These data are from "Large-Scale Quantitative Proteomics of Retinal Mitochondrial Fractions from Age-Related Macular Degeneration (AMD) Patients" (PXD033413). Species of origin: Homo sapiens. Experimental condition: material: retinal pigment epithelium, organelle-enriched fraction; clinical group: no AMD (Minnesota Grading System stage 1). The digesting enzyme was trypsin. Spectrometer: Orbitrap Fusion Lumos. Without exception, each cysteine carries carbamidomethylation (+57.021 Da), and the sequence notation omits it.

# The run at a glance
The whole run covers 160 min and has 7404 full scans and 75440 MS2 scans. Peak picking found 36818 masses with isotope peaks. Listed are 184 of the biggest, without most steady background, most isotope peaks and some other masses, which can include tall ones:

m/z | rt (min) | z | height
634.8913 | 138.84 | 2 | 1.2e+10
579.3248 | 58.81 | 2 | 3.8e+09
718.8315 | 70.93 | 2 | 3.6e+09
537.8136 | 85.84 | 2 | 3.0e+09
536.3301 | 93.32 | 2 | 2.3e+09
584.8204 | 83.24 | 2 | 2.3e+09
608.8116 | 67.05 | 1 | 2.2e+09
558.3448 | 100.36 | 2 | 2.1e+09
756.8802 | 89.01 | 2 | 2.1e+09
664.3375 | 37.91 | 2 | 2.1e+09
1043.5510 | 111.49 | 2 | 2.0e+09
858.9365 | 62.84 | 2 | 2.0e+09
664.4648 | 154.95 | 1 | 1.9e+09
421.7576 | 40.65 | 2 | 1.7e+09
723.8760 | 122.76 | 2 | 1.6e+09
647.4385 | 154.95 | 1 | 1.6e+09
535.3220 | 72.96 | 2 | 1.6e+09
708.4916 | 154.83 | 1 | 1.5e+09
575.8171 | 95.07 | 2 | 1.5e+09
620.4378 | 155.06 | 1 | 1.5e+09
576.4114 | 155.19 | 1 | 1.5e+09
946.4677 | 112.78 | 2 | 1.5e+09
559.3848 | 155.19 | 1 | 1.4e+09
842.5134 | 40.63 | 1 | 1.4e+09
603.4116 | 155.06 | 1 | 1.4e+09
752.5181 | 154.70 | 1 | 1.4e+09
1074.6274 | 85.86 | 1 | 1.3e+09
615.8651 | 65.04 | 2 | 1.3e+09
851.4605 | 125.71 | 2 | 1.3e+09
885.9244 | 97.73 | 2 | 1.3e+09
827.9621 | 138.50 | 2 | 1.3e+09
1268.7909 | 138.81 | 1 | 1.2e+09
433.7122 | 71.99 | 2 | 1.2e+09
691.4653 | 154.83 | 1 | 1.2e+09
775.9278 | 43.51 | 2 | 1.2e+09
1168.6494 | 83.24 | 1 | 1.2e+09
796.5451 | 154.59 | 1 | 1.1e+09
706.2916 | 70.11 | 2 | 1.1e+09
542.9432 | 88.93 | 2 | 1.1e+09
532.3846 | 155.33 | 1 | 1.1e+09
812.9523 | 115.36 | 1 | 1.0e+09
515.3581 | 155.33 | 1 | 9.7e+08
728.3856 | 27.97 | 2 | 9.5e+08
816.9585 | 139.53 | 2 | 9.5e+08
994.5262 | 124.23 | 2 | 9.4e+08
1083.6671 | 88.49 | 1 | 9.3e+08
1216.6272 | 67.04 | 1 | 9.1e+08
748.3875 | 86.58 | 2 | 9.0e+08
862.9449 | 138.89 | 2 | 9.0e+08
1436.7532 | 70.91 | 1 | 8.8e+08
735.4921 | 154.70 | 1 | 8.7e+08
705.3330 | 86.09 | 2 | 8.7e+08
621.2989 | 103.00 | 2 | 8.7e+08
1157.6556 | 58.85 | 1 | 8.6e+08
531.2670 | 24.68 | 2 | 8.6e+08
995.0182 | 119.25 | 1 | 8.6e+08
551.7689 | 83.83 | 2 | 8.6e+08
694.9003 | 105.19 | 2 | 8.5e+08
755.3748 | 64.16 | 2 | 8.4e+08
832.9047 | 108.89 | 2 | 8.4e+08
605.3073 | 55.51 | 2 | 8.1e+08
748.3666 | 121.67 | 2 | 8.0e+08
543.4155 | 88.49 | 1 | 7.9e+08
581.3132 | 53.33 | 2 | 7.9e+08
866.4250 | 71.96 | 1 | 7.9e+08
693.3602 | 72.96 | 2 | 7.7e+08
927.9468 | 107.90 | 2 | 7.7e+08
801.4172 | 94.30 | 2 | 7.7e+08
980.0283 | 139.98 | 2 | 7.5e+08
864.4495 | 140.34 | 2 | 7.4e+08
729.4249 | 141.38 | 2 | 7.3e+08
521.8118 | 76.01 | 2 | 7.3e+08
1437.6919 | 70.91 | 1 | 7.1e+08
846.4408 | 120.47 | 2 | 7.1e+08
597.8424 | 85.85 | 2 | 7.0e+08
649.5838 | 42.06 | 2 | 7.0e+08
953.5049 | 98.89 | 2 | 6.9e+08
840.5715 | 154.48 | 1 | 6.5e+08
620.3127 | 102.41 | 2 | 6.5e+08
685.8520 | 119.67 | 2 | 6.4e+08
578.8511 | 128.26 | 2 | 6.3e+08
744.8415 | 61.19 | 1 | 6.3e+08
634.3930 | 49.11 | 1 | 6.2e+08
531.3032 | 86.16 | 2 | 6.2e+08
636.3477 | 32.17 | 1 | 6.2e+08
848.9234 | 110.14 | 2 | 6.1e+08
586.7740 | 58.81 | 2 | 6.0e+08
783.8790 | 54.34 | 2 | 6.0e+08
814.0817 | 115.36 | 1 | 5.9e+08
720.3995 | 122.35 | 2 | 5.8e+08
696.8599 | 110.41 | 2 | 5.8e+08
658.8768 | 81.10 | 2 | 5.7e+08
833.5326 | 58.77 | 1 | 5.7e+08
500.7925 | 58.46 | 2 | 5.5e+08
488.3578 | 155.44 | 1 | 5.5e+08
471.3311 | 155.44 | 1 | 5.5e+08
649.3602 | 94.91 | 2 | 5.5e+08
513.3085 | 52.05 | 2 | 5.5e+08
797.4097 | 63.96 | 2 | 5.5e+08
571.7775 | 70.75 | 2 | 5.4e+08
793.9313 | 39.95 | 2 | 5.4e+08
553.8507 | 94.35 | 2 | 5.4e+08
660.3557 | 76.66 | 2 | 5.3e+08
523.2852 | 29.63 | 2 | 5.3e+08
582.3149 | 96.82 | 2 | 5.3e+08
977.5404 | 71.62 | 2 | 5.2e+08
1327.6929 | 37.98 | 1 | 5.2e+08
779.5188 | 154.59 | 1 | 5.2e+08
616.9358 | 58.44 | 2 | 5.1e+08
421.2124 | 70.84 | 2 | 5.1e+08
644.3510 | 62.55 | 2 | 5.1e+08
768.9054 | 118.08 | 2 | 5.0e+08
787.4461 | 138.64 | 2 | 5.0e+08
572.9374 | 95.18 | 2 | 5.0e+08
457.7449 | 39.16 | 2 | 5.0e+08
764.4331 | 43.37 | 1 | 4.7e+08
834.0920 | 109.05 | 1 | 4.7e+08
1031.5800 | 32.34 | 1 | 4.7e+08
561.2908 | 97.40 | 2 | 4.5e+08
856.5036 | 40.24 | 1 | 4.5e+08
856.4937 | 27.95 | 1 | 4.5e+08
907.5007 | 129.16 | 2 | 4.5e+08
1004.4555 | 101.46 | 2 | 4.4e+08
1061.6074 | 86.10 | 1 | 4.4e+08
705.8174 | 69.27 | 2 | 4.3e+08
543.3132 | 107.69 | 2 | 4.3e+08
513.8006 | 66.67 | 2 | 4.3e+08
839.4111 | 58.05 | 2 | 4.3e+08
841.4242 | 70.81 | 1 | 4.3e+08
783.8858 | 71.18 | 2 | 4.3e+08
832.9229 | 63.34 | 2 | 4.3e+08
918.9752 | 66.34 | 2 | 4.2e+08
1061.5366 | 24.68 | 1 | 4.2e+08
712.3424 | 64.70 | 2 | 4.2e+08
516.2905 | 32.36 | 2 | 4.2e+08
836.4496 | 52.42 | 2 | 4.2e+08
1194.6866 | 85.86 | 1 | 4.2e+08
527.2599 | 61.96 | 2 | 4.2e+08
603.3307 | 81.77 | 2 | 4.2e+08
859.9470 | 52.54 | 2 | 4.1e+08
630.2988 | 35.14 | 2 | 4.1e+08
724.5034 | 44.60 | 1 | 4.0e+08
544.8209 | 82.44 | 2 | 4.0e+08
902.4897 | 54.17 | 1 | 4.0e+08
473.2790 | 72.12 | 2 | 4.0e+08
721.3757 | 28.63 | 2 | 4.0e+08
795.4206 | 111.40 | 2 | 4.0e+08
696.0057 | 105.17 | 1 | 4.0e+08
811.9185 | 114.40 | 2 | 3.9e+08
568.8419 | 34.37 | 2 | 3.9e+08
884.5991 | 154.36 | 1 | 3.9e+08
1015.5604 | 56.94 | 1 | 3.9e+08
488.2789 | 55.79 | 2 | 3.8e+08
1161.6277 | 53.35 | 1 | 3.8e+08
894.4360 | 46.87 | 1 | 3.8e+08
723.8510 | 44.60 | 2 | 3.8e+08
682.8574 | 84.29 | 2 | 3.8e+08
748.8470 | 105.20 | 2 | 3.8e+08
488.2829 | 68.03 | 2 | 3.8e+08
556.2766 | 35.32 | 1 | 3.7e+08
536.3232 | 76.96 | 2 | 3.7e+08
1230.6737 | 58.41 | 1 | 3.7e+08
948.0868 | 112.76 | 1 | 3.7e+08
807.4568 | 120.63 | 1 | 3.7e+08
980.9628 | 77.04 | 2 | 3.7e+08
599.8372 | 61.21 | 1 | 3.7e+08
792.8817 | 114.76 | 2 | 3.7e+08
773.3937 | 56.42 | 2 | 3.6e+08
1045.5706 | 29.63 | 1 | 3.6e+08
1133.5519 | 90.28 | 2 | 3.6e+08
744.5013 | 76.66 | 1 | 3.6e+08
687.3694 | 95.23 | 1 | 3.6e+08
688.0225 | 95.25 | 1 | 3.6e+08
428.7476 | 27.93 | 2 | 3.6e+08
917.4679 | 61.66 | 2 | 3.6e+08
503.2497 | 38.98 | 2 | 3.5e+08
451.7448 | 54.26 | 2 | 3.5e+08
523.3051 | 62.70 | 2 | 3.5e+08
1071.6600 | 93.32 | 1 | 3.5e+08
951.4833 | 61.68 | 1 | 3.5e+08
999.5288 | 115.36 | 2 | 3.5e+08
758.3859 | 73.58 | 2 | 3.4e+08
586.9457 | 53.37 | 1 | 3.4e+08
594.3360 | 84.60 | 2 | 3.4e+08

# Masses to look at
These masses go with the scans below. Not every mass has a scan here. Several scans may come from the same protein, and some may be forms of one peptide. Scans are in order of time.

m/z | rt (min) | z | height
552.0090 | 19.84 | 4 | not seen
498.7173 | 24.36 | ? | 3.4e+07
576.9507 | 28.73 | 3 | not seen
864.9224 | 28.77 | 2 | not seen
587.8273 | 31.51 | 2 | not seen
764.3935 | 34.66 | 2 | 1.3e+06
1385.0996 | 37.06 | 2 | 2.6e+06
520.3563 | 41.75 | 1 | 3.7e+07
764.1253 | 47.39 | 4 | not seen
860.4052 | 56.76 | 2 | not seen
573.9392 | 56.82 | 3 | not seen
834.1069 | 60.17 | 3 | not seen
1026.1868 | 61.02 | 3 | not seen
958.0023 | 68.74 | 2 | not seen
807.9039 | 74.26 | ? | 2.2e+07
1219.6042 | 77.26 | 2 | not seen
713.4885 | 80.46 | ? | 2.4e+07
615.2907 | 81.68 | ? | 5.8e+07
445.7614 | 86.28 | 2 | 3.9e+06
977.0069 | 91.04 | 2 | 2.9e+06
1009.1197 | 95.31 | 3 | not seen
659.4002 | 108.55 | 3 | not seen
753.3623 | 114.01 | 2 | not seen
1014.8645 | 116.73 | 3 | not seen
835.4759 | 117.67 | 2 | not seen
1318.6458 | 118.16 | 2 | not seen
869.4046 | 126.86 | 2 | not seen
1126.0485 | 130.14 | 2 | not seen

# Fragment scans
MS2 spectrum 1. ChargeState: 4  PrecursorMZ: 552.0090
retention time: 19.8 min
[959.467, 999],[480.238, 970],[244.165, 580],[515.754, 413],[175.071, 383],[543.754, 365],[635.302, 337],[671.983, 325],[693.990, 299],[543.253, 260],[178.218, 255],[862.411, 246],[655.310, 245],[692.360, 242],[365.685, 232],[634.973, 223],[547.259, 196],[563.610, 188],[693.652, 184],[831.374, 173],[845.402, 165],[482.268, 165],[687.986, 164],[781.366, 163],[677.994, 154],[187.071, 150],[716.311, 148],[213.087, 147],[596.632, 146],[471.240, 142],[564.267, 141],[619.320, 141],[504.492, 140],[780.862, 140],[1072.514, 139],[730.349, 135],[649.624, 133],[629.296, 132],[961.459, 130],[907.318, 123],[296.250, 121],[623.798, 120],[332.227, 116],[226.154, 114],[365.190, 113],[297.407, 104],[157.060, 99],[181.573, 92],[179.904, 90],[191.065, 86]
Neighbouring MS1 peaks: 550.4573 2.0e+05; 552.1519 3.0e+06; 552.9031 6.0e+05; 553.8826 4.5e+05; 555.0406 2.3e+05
First choice: SSQDVKGEEGSAAPDQHTHPK
Certainty: near certain, 99%
Lower-ranked matches: -
Interpreted peaks: [(157.060, "b2-H2O"), (175.071, "b2"), (187.071, "internal GE"), (213.087, "internal PD"), (226.154, "y2-H2O"), (244.165, "y2"), (365.190, "y6-H2O^2+"), (365.685, "y6-NH3^2+"), (471.240, "y8-H2O^2+"), (480.238, "y8^2+"), (482.268, "y4"), (515.754, "y9^2+"), (563.610, "y16^3+"), (596.632, "y17^3+"), (619.320, "y5"), (634.973, "y18^3+"), (635.302, "y18^3+ iso1"), (716.311, "internal PDQHTH"), (730.349, "y6-NH3"), (780.862, "y15^2+"), (781.366, "y15^2+ iso1"), (831.374, "b8"), (845.402, "y7-NH3"), (862.411, "y7"), (959.467, "y8")]

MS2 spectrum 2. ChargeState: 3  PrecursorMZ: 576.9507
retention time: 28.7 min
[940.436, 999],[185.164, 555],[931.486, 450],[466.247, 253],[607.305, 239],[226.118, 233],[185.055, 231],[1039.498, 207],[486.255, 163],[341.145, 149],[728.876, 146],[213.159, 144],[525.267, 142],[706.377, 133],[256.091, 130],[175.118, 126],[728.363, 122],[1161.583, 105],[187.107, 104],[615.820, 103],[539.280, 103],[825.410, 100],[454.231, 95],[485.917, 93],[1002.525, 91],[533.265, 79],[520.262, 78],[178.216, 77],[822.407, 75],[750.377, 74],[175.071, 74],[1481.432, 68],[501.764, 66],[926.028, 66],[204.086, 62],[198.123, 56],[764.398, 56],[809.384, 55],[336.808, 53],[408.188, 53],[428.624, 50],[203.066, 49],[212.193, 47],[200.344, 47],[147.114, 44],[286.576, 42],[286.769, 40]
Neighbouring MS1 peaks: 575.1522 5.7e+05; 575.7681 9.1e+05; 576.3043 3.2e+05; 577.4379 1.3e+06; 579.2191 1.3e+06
First choice: DSAPQDLAPQVSAHHR
Certainty: near certain, 99%
Lower-ranked matches: -
Interpreted peaks: [(175.071, "a2"), (175.118, "y1"), (185.055, "b2-H2O"), (203.066, "b2"), (256.091, "b3-H2O"), (341.145, "internal PQD"), (454.231, "internal PQDL"), (466.247, "y8^2+"), (485.917, "y13^3+"), (486.255, "y13^3+ iso1"), (501.764, "y9^2+"), (525.267, "internal PQDLA"), (607.305, "y5"), (615.820, "y11^2+"), (706.377, "y6"), (931.486, "y8"), (1002.525, "y9")]

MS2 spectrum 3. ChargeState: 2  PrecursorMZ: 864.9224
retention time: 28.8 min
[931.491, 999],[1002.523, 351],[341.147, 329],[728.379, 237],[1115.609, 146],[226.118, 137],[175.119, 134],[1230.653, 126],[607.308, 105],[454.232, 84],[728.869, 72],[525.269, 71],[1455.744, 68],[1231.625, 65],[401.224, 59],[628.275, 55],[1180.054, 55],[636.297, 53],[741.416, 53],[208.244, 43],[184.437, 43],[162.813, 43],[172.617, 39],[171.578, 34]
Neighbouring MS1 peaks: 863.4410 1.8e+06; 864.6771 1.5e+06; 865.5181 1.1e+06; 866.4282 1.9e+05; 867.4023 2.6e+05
The same neutral mass as scan 2, at another charge and at about the same time. Recurring here: scan 2's y1, y5, y8 and y9.
First choice: DSAPQDLAPQVSAHHR
Certainty: very likely, 90%
Lower-ranked matches: -
Interpreted peaks: [(175.119, "y1"), (226.118, "internal PQ"), (341.147, "internal PQD"), (454.232, "internal PQDL"), (525.269, "internal PQDLA"), (607.308, "y5"), (728.379, "y13^2+"), (931.491, "y8"), (1002.523, "y9"), (1115.609, "y10"), (1230.653, "y11"), (1455.744, "y13")]

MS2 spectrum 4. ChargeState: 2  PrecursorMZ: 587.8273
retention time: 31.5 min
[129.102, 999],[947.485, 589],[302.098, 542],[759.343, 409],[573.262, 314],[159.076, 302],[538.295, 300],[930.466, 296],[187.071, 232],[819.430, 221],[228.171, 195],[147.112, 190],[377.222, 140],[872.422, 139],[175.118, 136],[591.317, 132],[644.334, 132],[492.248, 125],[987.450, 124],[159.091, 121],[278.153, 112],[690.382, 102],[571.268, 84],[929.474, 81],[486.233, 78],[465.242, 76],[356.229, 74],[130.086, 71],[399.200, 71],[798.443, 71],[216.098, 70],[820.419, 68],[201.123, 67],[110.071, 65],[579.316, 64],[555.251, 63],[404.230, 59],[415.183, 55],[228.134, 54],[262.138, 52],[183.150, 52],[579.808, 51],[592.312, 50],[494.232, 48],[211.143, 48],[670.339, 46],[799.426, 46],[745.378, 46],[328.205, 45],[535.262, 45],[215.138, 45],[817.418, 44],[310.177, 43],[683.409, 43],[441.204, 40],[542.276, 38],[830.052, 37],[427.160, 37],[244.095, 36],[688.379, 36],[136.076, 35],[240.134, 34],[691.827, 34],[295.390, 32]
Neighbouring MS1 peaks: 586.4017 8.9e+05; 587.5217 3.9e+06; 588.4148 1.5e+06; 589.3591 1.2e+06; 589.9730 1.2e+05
First choice: VKQEVVDVMK
Certainty: near certain, 99%
Lower-ranked matches: -
Interpreted peaks: [(129.102, "y1-H2O"), (130.086, "y1-NH3"), (147.112, "y1"), (211.143, "b2-NH3"), (228.171, "b2"), (278.153, "y2"), (356.229, "b3"), (377.222, "y3"), (465.242, "y8-H2O^2+"), (492.248, "y4"), (538.295, "y9^2+"), (579.316, "p-NH3^2+"), (591.317, "y5"), (683.409, "b6"), (690.382, "y6"), (798.443, "b7"), (819.430, "y7"), (929.474, "y8-H2O"), (930.466, "y8-NH3"), (947.485, "y8")]
Likely also present: DADLWSSHDK [z=2] - b2 187.071, y2 262.138, b3 302.098, y3 399.200, b4 415.183, y4 486.233, y5 573.262, y6 759.343, y7 872.422, y8 987.450

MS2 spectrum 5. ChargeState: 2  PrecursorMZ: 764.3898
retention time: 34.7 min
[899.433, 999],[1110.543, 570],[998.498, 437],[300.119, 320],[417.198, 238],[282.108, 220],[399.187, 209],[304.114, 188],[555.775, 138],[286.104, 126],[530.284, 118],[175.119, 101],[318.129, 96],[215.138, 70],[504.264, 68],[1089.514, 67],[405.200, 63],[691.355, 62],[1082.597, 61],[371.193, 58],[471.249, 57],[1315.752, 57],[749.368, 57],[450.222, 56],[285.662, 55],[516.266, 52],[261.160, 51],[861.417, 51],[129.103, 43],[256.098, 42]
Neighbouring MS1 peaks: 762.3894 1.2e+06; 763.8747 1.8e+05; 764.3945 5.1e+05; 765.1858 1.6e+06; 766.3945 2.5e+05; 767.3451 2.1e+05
First choice: SDTLIVPSSASGTHR
Certainty: very likely, 90%
Lower-ranked matches: -
Interpreted peaks: [(175.119, "y1"), (215.138, "internal TL"), (286.104, "b3-H2O"), (304.114, "b3"), (371.193, "internal VPSS"), (399.187, "b4-H2O"), (417.198, "b4"), (450.222, "y9^2+"), (530.284, "b5"), (899.433, "y9"), (998.498, "y10")]

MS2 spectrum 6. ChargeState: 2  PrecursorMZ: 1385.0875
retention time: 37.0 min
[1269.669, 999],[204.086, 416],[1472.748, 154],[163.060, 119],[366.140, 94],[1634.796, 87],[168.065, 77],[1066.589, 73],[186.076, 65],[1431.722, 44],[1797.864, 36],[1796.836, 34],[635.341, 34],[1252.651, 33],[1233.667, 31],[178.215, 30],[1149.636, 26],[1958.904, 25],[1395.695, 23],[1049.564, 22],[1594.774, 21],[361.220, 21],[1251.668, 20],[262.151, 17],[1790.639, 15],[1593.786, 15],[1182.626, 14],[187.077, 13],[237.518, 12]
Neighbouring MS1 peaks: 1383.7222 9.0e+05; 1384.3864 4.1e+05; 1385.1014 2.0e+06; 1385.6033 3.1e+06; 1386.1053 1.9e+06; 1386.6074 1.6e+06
First choice: YIN[Glycan:HexNAc2Hex8]TTLVSR
Certainty: very likely, 90%
Lower-ranked matches: -
Interpreted peaks: [(168.065, "ox HexNAc-2H2O"), (186.076, "ox HexNAc-H2O"), (187.077, "ox HexNAc-H2O iso1"), (204.086, "ox HexNAc"), (262.151, "y2"), (361.220, "y3"), (366.140, "ox HexHexNAc"), (635.341, "Y1^2+"), (1066.589, "Y0"), (1269.669, "Y1"), (1472.748, "Y2"), (1634.796, "Y3"), (1796.836, "Y4"), (1958.904, "Y5")]

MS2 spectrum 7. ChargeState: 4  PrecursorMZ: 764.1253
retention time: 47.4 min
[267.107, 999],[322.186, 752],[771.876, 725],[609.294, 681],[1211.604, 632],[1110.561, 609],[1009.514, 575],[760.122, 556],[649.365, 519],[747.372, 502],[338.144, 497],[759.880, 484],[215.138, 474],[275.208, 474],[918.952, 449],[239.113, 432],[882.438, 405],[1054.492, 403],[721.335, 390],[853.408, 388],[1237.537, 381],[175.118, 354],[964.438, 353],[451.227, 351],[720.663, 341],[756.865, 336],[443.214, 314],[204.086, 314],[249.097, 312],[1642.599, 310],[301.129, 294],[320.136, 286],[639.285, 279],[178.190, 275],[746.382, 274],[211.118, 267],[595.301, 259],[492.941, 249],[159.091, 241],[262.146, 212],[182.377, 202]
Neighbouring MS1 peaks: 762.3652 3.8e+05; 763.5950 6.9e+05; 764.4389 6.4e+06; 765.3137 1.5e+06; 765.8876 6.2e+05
First choice: not identified

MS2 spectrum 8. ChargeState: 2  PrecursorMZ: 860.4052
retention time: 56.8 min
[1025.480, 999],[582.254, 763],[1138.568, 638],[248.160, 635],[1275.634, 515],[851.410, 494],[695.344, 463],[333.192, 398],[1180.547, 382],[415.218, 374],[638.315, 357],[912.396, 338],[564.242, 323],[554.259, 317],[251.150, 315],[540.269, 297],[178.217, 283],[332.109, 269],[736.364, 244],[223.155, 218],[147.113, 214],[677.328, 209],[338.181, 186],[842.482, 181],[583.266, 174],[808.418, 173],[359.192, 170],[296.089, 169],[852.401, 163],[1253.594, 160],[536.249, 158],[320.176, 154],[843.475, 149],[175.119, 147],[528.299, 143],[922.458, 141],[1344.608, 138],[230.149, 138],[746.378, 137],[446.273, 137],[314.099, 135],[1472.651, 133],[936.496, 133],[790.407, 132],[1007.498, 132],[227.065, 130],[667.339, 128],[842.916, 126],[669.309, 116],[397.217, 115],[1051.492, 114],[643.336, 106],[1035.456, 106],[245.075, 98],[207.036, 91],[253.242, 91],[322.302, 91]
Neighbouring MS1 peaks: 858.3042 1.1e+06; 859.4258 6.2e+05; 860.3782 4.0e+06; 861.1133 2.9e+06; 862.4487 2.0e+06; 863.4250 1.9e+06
First choice: EDSIHILNEEYETK
Certainty: near certain, 99%
Lower-ranked matches: -
Interpreted peaks: [(147.113, "y1"), (223.155, "internal IH-CO"), (227.065, "b2-H2O"), (230.149, "y2-H2O"), (245.075, "b2"), (248.160, "y2"), (251.150, "internal IH"), (314.099, "b3-H2O"), (332.109, "b3"), (338.181, "internal SIH"), (359.192, "y3-H2O"), (540.269, "y4"), (554.259, "a5"), (564.242, "b5-H2O"), (582.254, "b5"), (638.315, "y10^2+"), (667.339, "a6"), (669.309, "y5"), (677.328, "b6-H2O"), (695.344, "b6"), (790.407, "b7-H2O"), (808.418, "b7"), (851.410, "p-H2O^2+"), (912.396, "y7"), (922.458, "b8"), (1025.480, "y8"), (1051.492, "b9"), (1138.568, "y9"), (1180.547, "b10"), (1275.634, "y10"), (1472.651, "b12")]

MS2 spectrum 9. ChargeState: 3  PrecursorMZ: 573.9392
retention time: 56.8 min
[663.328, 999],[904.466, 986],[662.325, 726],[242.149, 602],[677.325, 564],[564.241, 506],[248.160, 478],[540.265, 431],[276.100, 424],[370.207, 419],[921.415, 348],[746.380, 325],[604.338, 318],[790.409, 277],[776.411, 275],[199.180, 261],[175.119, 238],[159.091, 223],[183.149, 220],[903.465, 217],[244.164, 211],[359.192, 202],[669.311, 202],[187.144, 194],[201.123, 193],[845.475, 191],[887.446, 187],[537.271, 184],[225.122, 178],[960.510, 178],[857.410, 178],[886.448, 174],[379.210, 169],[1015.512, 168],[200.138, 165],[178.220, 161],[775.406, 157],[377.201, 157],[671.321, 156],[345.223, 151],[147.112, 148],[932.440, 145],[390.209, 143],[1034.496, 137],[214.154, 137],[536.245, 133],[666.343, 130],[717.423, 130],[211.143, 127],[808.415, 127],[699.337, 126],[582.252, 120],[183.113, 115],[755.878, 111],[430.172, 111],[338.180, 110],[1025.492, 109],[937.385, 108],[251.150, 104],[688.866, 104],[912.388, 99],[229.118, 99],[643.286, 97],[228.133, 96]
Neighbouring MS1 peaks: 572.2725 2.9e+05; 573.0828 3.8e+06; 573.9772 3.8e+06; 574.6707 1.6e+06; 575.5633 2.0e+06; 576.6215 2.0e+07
The same neutral mass as scan 8, at another charge and at about the same time. Shared peaks include that scan's b5, b7, y1, y2, y4, y5, y7 and y8.
First choice: EDSIHILNEEYETK
Certainty: near certain, 99%
Lower-ranked matches: -
Interpreted peaks: [(147.112, "y1"), (248.160, "y2"), (338.180, "internal SIH"), (359.192, "y3-H2O"), (377.201, "y3"), (540.265, "y4"), (564.241, "b5-H2O"), (582.252, "b5"), (669.311, "y5"), (677.325, "b6-H2O"), (790.409, "b7-H2O"), (808.415, "b7"), (904.466, "b8-H2O"), (912.388, "y7"), (1025.492, "y8"), (1034.496, "b9-NH3")]
Likely also present: LQQLPADFGR [z=2] - y1 175.119, b2 242.149, b3 370.207, y3 379.210, y6 662.325, y7 775.406, y8 903.465

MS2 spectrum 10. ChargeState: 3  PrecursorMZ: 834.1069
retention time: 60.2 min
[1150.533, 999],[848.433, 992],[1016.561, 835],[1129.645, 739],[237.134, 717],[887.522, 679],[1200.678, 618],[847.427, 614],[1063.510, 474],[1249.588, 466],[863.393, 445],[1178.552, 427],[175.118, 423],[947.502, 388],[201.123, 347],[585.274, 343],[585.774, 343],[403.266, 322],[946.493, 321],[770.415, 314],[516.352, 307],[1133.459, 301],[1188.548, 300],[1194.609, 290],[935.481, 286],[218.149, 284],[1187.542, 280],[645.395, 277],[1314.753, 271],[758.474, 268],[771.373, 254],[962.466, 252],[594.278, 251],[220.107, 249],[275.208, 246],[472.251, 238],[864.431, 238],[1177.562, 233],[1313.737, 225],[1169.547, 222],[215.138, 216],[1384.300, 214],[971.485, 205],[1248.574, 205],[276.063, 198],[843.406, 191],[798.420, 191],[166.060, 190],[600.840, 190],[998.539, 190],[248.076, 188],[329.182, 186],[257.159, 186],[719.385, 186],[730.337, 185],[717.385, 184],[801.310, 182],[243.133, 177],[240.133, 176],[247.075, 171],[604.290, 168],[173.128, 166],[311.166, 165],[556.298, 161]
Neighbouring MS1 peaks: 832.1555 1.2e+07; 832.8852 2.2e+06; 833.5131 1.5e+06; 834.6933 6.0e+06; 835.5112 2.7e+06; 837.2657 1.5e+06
First choice: ISQEKEQQESLALEELELQKK
Certainty: near certain, 99%
Lower-ranked matches: -
Interpreted peaks: [(173.128, "a2"), (201.123, "b2"), (275.208, "y2"), (311.166, "b3-H2O"), (329.182, "b3"), (403.266, "y3"), (516.352, "y4"), (585.274, "b10-H2O^2+"), (585.774, "b10-NH3^2+"), (594.278, "b10^2+"), (600.840, "y10^2+"), (645.395, "y5"), (758.474, "y6"), (843.406, "b7"), (887.522, "y7"), (971.485, "b8"), (998.539, "y8-H2O"), (1016.561, "y8"), (1129.645, "y9"), (1169.547, "b10-H2O"), (1187.542, "b10"), (1188.548, "b10 iso1"), (1200.678, "y10")]

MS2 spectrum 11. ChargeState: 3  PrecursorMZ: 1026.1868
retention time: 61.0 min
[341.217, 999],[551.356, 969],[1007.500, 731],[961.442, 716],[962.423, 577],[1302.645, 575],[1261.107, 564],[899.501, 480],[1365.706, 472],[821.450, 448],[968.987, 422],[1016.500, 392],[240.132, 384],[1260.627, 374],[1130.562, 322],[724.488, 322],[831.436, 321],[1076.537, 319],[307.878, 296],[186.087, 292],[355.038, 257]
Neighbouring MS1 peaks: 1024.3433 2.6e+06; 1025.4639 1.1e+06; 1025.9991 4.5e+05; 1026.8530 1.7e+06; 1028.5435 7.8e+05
First choice: GQLEKPPAPNQAMVVAAAGDACPPQHVPPK with an M+1 precursor
Certainty: toss-up, 60%
Lower-ranked matches: -
Interpreted peaks: [(186.087, "b2"), (341.217, "y3"), (821.450, "b8"), (899.501, "y8"), (1130.562, "y10"), (1260.627, "y25^2+")]

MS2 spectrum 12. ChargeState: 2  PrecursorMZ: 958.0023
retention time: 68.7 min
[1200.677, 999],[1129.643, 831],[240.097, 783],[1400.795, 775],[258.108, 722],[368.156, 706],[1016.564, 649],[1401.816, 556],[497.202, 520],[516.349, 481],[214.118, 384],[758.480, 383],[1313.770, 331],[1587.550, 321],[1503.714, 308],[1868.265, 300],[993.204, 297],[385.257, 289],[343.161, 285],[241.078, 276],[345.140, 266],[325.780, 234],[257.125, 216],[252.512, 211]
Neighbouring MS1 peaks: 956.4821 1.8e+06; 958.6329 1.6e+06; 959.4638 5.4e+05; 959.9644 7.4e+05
Compared with scan 10, the neutral mass is about 585.31 Da lighter. Recurring here: scan 10's y4, y6, y8, y9 and y10.
First choice: EQQESLALEELELQKK
Certainty: near certain, 99%
Lower-ranked matches: -
Interpreted peaks: [(240.097, "b2-H2O"), (241.078, "b2-NH3"), (257.125, "internal QQ"), (258.108, "b2"), (345.140, "internal QES"), (368.156, "b3-H2O"), (385.257, "y3-H2O"), (497.202, "b4-H2O"), (516.349, "y4"), (758.480, "y6"), (1016.564, "y8"), (1129.643, "y9"), (1200.677, "y10"), (1313.770, "y11"), (1400.795, "y12")]

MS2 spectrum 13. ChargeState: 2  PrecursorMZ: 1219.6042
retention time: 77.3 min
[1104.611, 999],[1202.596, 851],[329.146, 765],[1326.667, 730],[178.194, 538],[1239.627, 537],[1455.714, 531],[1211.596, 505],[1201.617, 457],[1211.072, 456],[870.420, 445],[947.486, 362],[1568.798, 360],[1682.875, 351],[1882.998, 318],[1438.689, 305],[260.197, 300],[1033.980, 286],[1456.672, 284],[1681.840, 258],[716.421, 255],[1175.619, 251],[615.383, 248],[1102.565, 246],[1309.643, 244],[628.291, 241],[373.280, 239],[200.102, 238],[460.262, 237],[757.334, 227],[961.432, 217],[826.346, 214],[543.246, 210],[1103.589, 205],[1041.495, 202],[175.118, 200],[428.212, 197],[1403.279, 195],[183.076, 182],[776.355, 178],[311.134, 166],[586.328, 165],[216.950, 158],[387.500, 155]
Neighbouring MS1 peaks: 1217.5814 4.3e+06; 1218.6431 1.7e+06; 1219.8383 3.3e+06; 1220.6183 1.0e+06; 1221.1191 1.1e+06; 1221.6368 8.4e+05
First choice: AQEVEAELLESHQEETNQLLK
Certainty: near certain, 99%
Lower-ranked matches: -
Interpreted peaks: [(183.076, "b2-NH3"), (200.102, "b2"), (260.197, "y2"), (311.134, "b3-H2O"), (329.146, "b3"), (373.280, "y3"), (428.212, "b4"), (615.383, "y5"), (628.291, "b6"), (716.421, "y6"), (757.334, "b7"), (870.420, "b8"), (1102.565, "y9"), (1211.072, "p-NH3^2+"), (1239.627, "y10"), (1309.643, "y11-NH3"), (1326.667, "y11"), (1438.689, "y12-NH3"), (1455.714, "y12"), (1568.798, "y13")]

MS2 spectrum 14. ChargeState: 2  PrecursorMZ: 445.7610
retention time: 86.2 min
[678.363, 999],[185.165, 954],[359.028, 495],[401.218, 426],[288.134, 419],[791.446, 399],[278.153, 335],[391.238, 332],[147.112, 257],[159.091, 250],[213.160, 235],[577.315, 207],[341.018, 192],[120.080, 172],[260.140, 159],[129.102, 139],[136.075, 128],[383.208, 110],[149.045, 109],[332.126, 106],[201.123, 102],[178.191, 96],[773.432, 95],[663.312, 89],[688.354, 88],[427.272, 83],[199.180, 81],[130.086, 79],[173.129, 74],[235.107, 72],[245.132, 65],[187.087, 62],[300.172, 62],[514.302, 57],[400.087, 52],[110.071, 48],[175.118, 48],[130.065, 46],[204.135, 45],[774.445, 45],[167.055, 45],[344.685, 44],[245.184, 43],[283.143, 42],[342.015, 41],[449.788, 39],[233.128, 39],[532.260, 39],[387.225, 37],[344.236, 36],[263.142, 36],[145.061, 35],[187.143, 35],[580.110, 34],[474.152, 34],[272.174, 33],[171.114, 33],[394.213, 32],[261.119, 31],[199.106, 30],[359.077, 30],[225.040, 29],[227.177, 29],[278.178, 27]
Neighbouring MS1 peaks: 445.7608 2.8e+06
First choice: VLTWLMK
Certainty: near certain, 99%
Lower-ranked matches: -
Interpreted peaks: [(129.102, "y1-H2O"), (130.086, "y1-NH3"), (147.112, "y1"), (159.091, "W immonium"), (185.165, "a2"), (213.160, "b2"), (245.132, "internal LM"), (260.140, "y2-H2O"), (272.174, "internal WL-CO"), (278.153, "y2"), (288.134, "internal TW"), (300.172, "internal WL"), (383.208, "internal LTW-H2O"), (387.225, "y6-H2O^2+"), (391.238, "y3"), (401.218, "internal LTW"), (514.302, "internal LTWL"), (532.260, "internal TWLM"), (577.315, "y4"), (678.363, "y5"), (773.432, "y6-H2O"), (791.446, "y6")]

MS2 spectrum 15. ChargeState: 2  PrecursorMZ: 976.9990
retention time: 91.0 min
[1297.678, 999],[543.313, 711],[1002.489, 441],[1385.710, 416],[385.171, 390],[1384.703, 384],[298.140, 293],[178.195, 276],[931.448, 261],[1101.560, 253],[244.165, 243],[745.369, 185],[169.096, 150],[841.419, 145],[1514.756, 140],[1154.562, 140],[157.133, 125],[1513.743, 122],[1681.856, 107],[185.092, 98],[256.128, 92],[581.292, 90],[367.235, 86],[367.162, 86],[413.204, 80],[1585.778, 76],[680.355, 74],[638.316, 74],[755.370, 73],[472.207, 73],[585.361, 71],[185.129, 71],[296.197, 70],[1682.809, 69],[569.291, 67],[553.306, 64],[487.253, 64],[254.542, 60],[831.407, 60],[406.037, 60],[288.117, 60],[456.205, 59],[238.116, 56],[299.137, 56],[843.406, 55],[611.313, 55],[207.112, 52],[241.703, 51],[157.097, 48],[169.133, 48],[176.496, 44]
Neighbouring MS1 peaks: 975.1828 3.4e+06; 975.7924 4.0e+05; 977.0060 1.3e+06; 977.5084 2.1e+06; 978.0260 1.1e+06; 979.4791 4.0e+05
First choice: ALSPAESPVVAWSDPTTPK
Certainty: near certain, 99%
Lower-ranked matches: -
Interpreted peaks: [(157.097, "internal SP-CO"), (157.133, "a2"), (169.096, "internal PA"), (185.092, "internal SP"), (185.129, "b2"), (238.116, "internal SPA-H2O"), (244.165, "y2"), (256.128, "internal SPA"), (288.117, "internal AES"), (296.197, "internal PVV"), (298.140, "internal PAE"), (367.235, "internal PVVA"), (385.171, "internal SPAE"), (413.204, "internal ESPV"), (543.313, "y5"), (569.291, "b6"), (581.292, "internal PAESPV"), (638.316, "b7-H2O"), (745.369, "y7"), (841.419, "y16^2+"), (931.448, "y8"), (1002.489, "y9"), (1101.560, "y10"), (1297.678, "y12"), (1384.703, "y13"), (1385.710, "y13 iso1"), (1513.743, "y14"), (1514.756, "y14 iso1"), (1681.856, "y16")]

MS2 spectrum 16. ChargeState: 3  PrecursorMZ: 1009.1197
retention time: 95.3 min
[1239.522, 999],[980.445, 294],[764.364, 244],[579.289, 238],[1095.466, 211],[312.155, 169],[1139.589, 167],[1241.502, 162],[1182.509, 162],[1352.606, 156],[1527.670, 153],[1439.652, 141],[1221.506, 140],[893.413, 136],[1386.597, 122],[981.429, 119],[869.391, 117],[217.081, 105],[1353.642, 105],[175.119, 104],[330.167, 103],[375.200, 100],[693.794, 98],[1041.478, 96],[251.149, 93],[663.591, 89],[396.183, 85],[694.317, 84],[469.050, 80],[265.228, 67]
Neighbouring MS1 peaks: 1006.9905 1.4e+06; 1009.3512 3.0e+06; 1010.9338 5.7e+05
First choice: ESLAQGPDAATTDELSSLGSDSEANGFAER
Certainty: near certain, 99%
Lower-ranked matches: -
Interpreted peaks: [(175.119, "y1"), (217.081, "b2"), (312.155, "b3-H2O"), (330.167, "b3"), (375.200, "y3"), (579.289, "y5"), (764.364, "y7"), (869.391, "b9"), (893.413, "y8"), (980.445, "y9"), (1041.478, "b11"), (1095.466, "y10"), (1182.509, "y11"), (1221.506, "y12-H2O"), (1239.522, "y12"), (1352.606, "y13"), (1386.597, "b14"), (1439.652, "y14")]

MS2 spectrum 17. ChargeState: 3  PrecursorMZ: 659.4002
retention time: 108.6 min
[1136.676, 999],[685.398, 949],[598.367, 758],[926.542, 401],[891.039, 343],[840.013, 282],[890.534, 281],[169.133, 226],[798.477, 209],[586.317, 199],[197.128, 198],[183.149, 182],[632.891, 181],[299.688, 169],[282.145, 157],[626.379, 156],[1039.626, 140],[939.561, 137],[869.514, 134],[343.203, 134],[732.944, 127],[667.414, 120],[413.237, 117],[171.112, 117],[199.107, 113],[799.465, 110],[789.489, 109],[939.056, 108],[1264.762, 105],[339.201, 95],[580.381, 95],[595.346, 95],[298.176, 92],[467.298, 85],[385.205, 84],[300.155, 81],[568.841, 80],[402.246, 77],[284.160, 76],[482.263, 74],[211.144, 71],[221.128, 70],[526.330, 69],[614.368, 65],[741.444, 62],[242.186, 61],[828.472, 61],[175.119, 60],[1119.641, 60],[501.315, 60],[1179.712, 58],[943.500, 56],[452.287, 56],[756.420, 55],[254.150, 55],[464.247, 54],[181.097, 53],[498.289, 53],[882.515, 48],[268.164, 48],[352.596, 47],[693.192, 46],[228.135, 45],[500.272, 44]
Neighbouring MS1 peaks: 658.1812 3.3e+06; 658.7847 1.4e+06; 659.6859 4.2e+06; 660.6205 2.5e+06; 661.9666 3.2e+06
First choice: VPTTLSIKPLGAISPVLNR
Certainty: near certain, 99%
Lower-ranked matches: -
Interpreted peaks: [(169.133, "a2"), (171.112, "internal LG"), (175.119, "y1"), (181.097, "internal PT-H2O"), (183.149, "internal PL-CO"), (197.128, "b2"), (199.107, "internal PT"), (211.144, "internal PL"), (228.135, "internal LN"), (242.186, "internal IK"), (268.164, "internal PLG"), (282.145, "internal PTT-H2O"), (284.160, "internal SPV"), (298.176, "b3"), (299.688, "y5^2+"), (300.155, "internal PTT"), (339.201, "internal PLGA"), (343.203, "y6^2+"), (402.246, "y3"), (413.237, "internal PTTL"), (452.287, "internal PLGAI"), (500.272, "internal PTTLS"), (501.315, "y4"), (568.841, "y11^2+"), (598.367, "y5"), (626.379, "y18^3+"), (632.891, "y12^2+"), (685.398, "y6"), (732.944, "y14^2+"), (789.489, "y15^2+"), (798.477, "y7"), (840.013, "y16^2+"), (869.514, "y8"), (890.534, "y17^2+"), (891.039, "y17^2+ iso1"), (926.542, "y9"), (939.056, "y18^2+"), (939.561, "y18^2+ iso1"), (1039.626, "y10"), (1119.641, "y11-NH3"), (1136.676, "y11"), (1264.762, "y12")]

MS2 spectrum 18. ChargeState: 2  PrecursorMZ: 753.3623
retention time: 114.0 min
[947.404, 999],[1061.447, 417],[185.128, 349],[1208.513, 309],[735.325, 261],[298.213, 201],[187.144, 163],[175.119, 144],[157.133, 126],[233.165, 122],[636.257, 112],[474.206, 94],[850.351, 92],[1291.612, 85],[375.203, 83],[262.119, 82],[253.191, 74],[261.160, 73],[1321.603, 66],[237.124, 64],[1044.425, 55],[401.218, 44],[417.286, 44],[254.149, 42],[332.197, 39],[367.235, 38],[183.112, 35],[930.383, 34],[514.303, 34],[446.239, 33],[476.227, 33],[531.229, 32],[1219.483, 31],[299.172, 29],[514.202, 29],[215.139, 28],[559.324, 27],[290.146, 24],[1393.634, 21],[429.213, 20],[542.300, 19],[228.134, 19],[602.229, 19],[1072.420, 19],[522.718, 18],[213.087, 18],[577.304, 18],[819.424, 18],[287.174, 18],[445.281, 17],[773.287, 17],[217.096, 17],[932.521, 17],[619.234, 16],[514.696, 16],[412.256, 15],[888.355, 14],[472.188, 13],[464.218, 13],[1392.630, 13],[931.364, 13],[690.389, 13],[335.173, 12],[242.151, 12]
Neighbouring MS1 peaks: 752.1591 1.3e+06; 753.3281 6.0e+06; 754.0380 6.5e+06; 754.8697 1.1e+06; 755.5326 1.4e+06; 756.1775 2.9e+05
First choice: LALFNPDVCWDR
Certainty: near certain, 99%
Lower-ranked matches: -
Interpreted peaks: [(157.133, "a2"), (175.119, "y1"), (185.128, "b2"), (213.087, "internal PD"), (233.165, "internal LF-CO"), (261.160, "internal LF"), (262.119, "internal FN"), (290.146, "y2"), (298.213, "b3"), (332.197, "internal ALF"), (375.203, "internal LFN"), (417.286, "a4"), (445.281, "b4"), (446.239, "internal ALFN"), (472.188, "internal PDVC"), (474.206, "y7^2+"), (476.227, "y3"), (522.718, "y8-NH3^2+"), (531.229, "y8^2+"), (542.300, "b5-NH3"), (559.324, "b5"), (619.234, "y4-NH3"), (636.257, "y4"), (735.325, "y5"), (773.287, "internal PDVCWD"), (850.351, "y6"), (930.383, "y7-NH3"), (947.404, "y7"), (1044.425, "y8-NH3"), (1061.447, "y8"), (1208.513, "y9"), (1321.603, "y10"), (1392.630, "y11"), (1393.634, "y11 iso1")]

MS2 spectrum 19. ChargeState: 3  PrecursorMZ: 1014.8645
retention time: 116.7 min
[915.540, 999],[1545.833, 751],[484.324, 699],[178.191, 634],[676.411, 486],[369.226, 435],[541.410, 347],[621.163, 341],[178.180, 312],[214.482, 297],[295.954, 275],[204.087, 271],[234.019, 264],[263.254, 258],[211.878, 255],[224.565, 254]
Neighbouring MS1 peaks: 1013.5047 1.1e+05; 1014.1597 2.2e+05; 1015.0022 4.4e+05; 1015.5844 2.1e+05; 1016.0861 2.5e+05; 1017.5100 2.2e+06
First choice: SPPVPATPPEPLPTTTEDEGLPAAPPIPPR with an M+1 precursor
Certainty: toss-up, 60%
Lower-ranked matches: -
Interpreted peaks: [(369.226, "y3"), (676.411, "y6"), (915.540, "y9")]

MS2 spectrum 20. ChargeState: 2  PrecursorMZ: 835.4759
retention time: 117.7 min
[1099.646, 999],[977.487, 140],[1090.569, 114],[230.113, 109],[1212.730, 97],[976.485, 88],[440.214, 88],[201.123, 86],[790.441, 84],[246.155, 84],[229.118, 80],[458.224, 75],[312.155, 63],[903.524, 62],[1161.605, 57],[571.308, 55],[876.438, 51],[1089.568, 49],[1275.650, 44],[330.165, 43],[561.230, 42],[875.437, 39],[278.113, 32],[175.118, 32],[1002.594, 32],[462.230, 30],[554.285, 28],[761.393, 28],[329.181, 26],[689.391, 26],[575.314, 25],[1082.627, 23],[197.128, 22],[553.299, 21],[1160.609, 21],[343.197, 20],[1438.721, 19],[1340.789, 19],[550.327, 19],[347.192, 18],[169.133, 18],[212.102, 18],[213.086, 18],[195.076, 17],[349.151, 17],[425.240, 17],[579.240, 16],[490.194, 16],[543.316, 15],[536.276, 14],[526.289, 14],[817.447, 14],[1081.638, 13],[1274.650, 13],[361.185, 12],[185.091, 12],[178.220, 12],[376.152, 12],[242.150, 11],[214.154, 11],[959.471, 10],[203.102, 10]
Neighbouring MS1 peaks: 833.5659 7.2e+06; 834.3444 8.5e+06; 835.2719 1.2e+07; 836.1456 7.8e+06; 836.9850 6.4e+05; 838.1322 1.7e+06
First choice: DLTQLPVITSNTIVR
Certainty: near certain, 99%
Lower-ranked matches: -
Interpreted peaks: [(169.133, "internal PV-CO"), (175.118, "y1"), (197.128, "internal PV"), (201.123, "a2"), (212.102, "internal TQ-H2O"), (214.154, "internal QL-CO"), (229.118, "b2"), (230.113, "internal TQ"), (242.150, "internal QL"), (312.155, "b3-H2O"), (329.181, "internal NTI"), (330.165, "b3"), (343.197, "internal LTQ"), (440.214, "b4-H2O"), (458.224, "b4"), (543.316, "a5"), (550.327, "y10^2+"), (553.299, "b5-H2O"), (554.285, "b5-NH3"), (571.308, "b5"), (689.391, "y6"), (790.441, "y7"), (903.524, "y8"), (1002.594, "y9"), (1081.638, "y10-H2O"), (1082.627, "y10-NH3"), (1099.646, "y10"), (1212.730, "y11"), (1340.789, "y12")]
Likely also present: ETYNALTNWLTDAR [z=2] - y2 246.155, y3 361.185, y4 462.230, y5 575.314, b5 579.240, y6 761.393, y7 875.437, y8 976.485, y9 1089.568, y10 1160.609, y11 1274.650

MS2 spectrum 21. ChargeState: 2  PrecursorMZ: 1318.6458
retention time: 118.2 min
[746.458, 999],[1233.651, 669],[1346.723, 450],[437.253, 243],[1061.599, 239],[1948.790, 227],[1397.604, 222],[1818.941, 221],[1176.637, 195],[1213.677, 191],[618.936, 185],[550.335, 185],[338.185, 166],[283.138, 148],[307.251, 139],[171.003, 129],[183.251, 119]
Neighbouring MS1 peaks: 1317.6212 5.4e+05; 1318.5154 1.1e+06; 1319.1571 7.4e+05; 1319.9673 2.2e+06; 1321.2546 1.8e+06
First choice: AAASMGDTLSEQQLGDSDIPVIVYR
Certainty: very likely, 90%
Lower-ranked matches: -
Interpreted peaks: [(283.138, "b4-H2O"), (338.185, "y2"), (437.253, "y3"), (550.335, "y4"), (746.458, "y6"), (1061.599, "y9"), (1176.637, "y10"), (1233.651, "y11"), (1346.723, "y12"), (1818.941, "y16")]

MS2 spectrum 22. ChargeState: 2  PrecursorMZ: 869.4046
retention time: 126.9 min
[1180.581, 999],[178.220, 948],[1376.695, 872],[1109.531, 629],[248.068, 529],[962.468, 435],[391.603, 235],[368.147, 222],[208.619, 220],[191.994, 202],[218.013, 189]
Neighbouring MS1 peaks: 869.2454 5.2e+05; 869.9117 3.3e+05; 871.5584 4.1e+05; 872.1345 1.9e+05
First choice: SCNPVAFSFYNYLR
Certainty: very likely, 90%
Lower-ranked matches: -
Interpreted peaks: [(248.068, "b2"), (962.468, "y7"), (1109.531, "y8"), (1180.581, "y9"), (1376.695, "y11")]

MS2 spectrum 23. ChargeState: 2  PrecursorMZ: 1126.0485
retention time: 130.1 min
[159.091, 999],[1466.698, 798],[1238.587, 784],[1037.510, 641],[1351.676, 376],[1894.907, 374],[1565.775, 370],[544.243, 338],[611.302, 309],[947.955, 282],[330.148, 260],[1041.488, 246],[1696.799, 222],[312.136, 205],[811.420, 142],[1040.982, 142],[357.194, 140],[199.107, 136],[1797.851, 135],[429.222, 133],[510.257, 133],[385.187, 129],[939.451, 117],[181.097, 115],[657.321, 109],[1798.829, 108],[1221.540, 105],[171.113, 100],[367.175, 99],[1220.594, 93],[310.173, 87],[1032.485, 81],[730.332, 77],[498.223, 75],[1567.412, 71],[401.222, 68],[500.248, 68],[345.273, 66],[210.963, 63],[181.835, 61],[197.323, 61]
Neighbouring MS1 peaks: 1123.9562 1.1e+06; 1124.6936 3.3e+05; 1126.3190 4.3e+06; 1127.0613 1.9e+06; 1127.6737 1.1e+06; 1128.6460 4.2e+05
First choice: unidentified

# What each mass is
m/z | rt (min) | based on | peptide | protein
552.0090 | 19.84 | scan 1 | SSQDVKGEEGSAAPDQHTHPK | CNGB1
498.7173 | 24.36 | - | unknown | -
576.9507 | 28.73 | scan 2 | DSAPQDLAPQVSAHHR | TBC1D10A
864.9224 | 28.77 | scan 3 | DSAPQDLAPQVSAHHR | TBC1D10A
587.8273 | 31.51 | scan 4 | VKQEVVDVMK | GOLGA4
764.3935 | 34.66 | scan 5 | SDTLIVPSSASGTHR | CNGB1
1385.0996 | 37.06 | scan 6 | YIN[Glycan:HexNAc2Hex8]TTLVSR | FICD
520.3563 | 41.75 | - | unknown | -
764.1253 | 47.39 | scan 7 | unknown | -
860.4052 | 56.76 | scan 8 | EDSIHILNEEYETK | GOLGA4
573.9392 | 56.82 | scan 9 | EDSIHILNEEYETK | GOLGA4
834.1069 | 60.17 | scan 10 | ISQEKEQQESLALEELELQKK | GOLGA4
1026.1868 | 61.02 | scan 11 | GQLEKPPAPNQAMVVAAAGDACPPQHVPPK with an M+1 precursor (uncertain) | TBC1D10A, if the peptide is right
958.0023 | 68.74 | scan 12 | EQQESLALEELELQKK | GOLGA4
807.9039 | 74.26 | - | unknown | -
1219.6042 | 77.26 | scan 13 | AQEVEAELLESHQEETNQLLK | GOLGA4
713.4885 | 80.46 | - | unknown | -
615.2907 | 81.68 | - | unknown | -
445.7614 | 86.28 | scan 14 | VLTWLMK | CNGB1
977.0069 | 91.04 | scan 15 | ALSPAESPVVAWSDPTTPK | CNGB1
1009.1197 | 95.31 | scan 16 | ESLAQGPDAATTDELSSLGSDSEANGFAER | TBC1D10A
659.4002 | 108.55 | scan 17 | VPTTLSIKPLGAISPVLNR | PDZD8
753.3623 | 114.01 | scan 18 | LALFNPDVCWDR | NDUFA4
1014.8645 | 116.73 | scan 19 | SPPVPATPPEPLPTTTEDEGLPAAPPIPPR with an M+1 precursor (uncertain) | ARAP1, if the peptide is right
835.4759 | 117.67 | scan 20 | DLTQLPVITSNTIVR | SEC24B
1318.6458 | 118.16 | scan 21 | AAASMGDTLSEQQLGDSDIPVIVYR | ARAP1
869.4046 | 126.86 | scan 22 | SCNPVAFSFYNYLR | DMXL2
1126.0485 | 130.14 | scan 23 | unknown | -

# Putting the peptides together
- Scans 1, 5, 14 and 15: 4 peptides of Cyclic nucleotide-gated channel beta-1 (CNGB1, Q14028). These scans cover residues 102-108, 498-512, 527-545 and 1157-1177 of its 1251 residues.
- Scans 2, 3 and 16: 2 peptides of TBC1 domain family member 10A (TBC1D10A, Q9BXI6). These scans cover residues 24-53 and 478-493 of its 508 residues. Scan 11 may belong here too.
- Scans 4, 8, 9, 10, 12 and 13: 5 peptides of Golgin subfamily A member 4 (GOLGA4, Q13439). These scans cover residues 462-471, 525-545, 935-948 and 2023-2043 of its 2230 residues.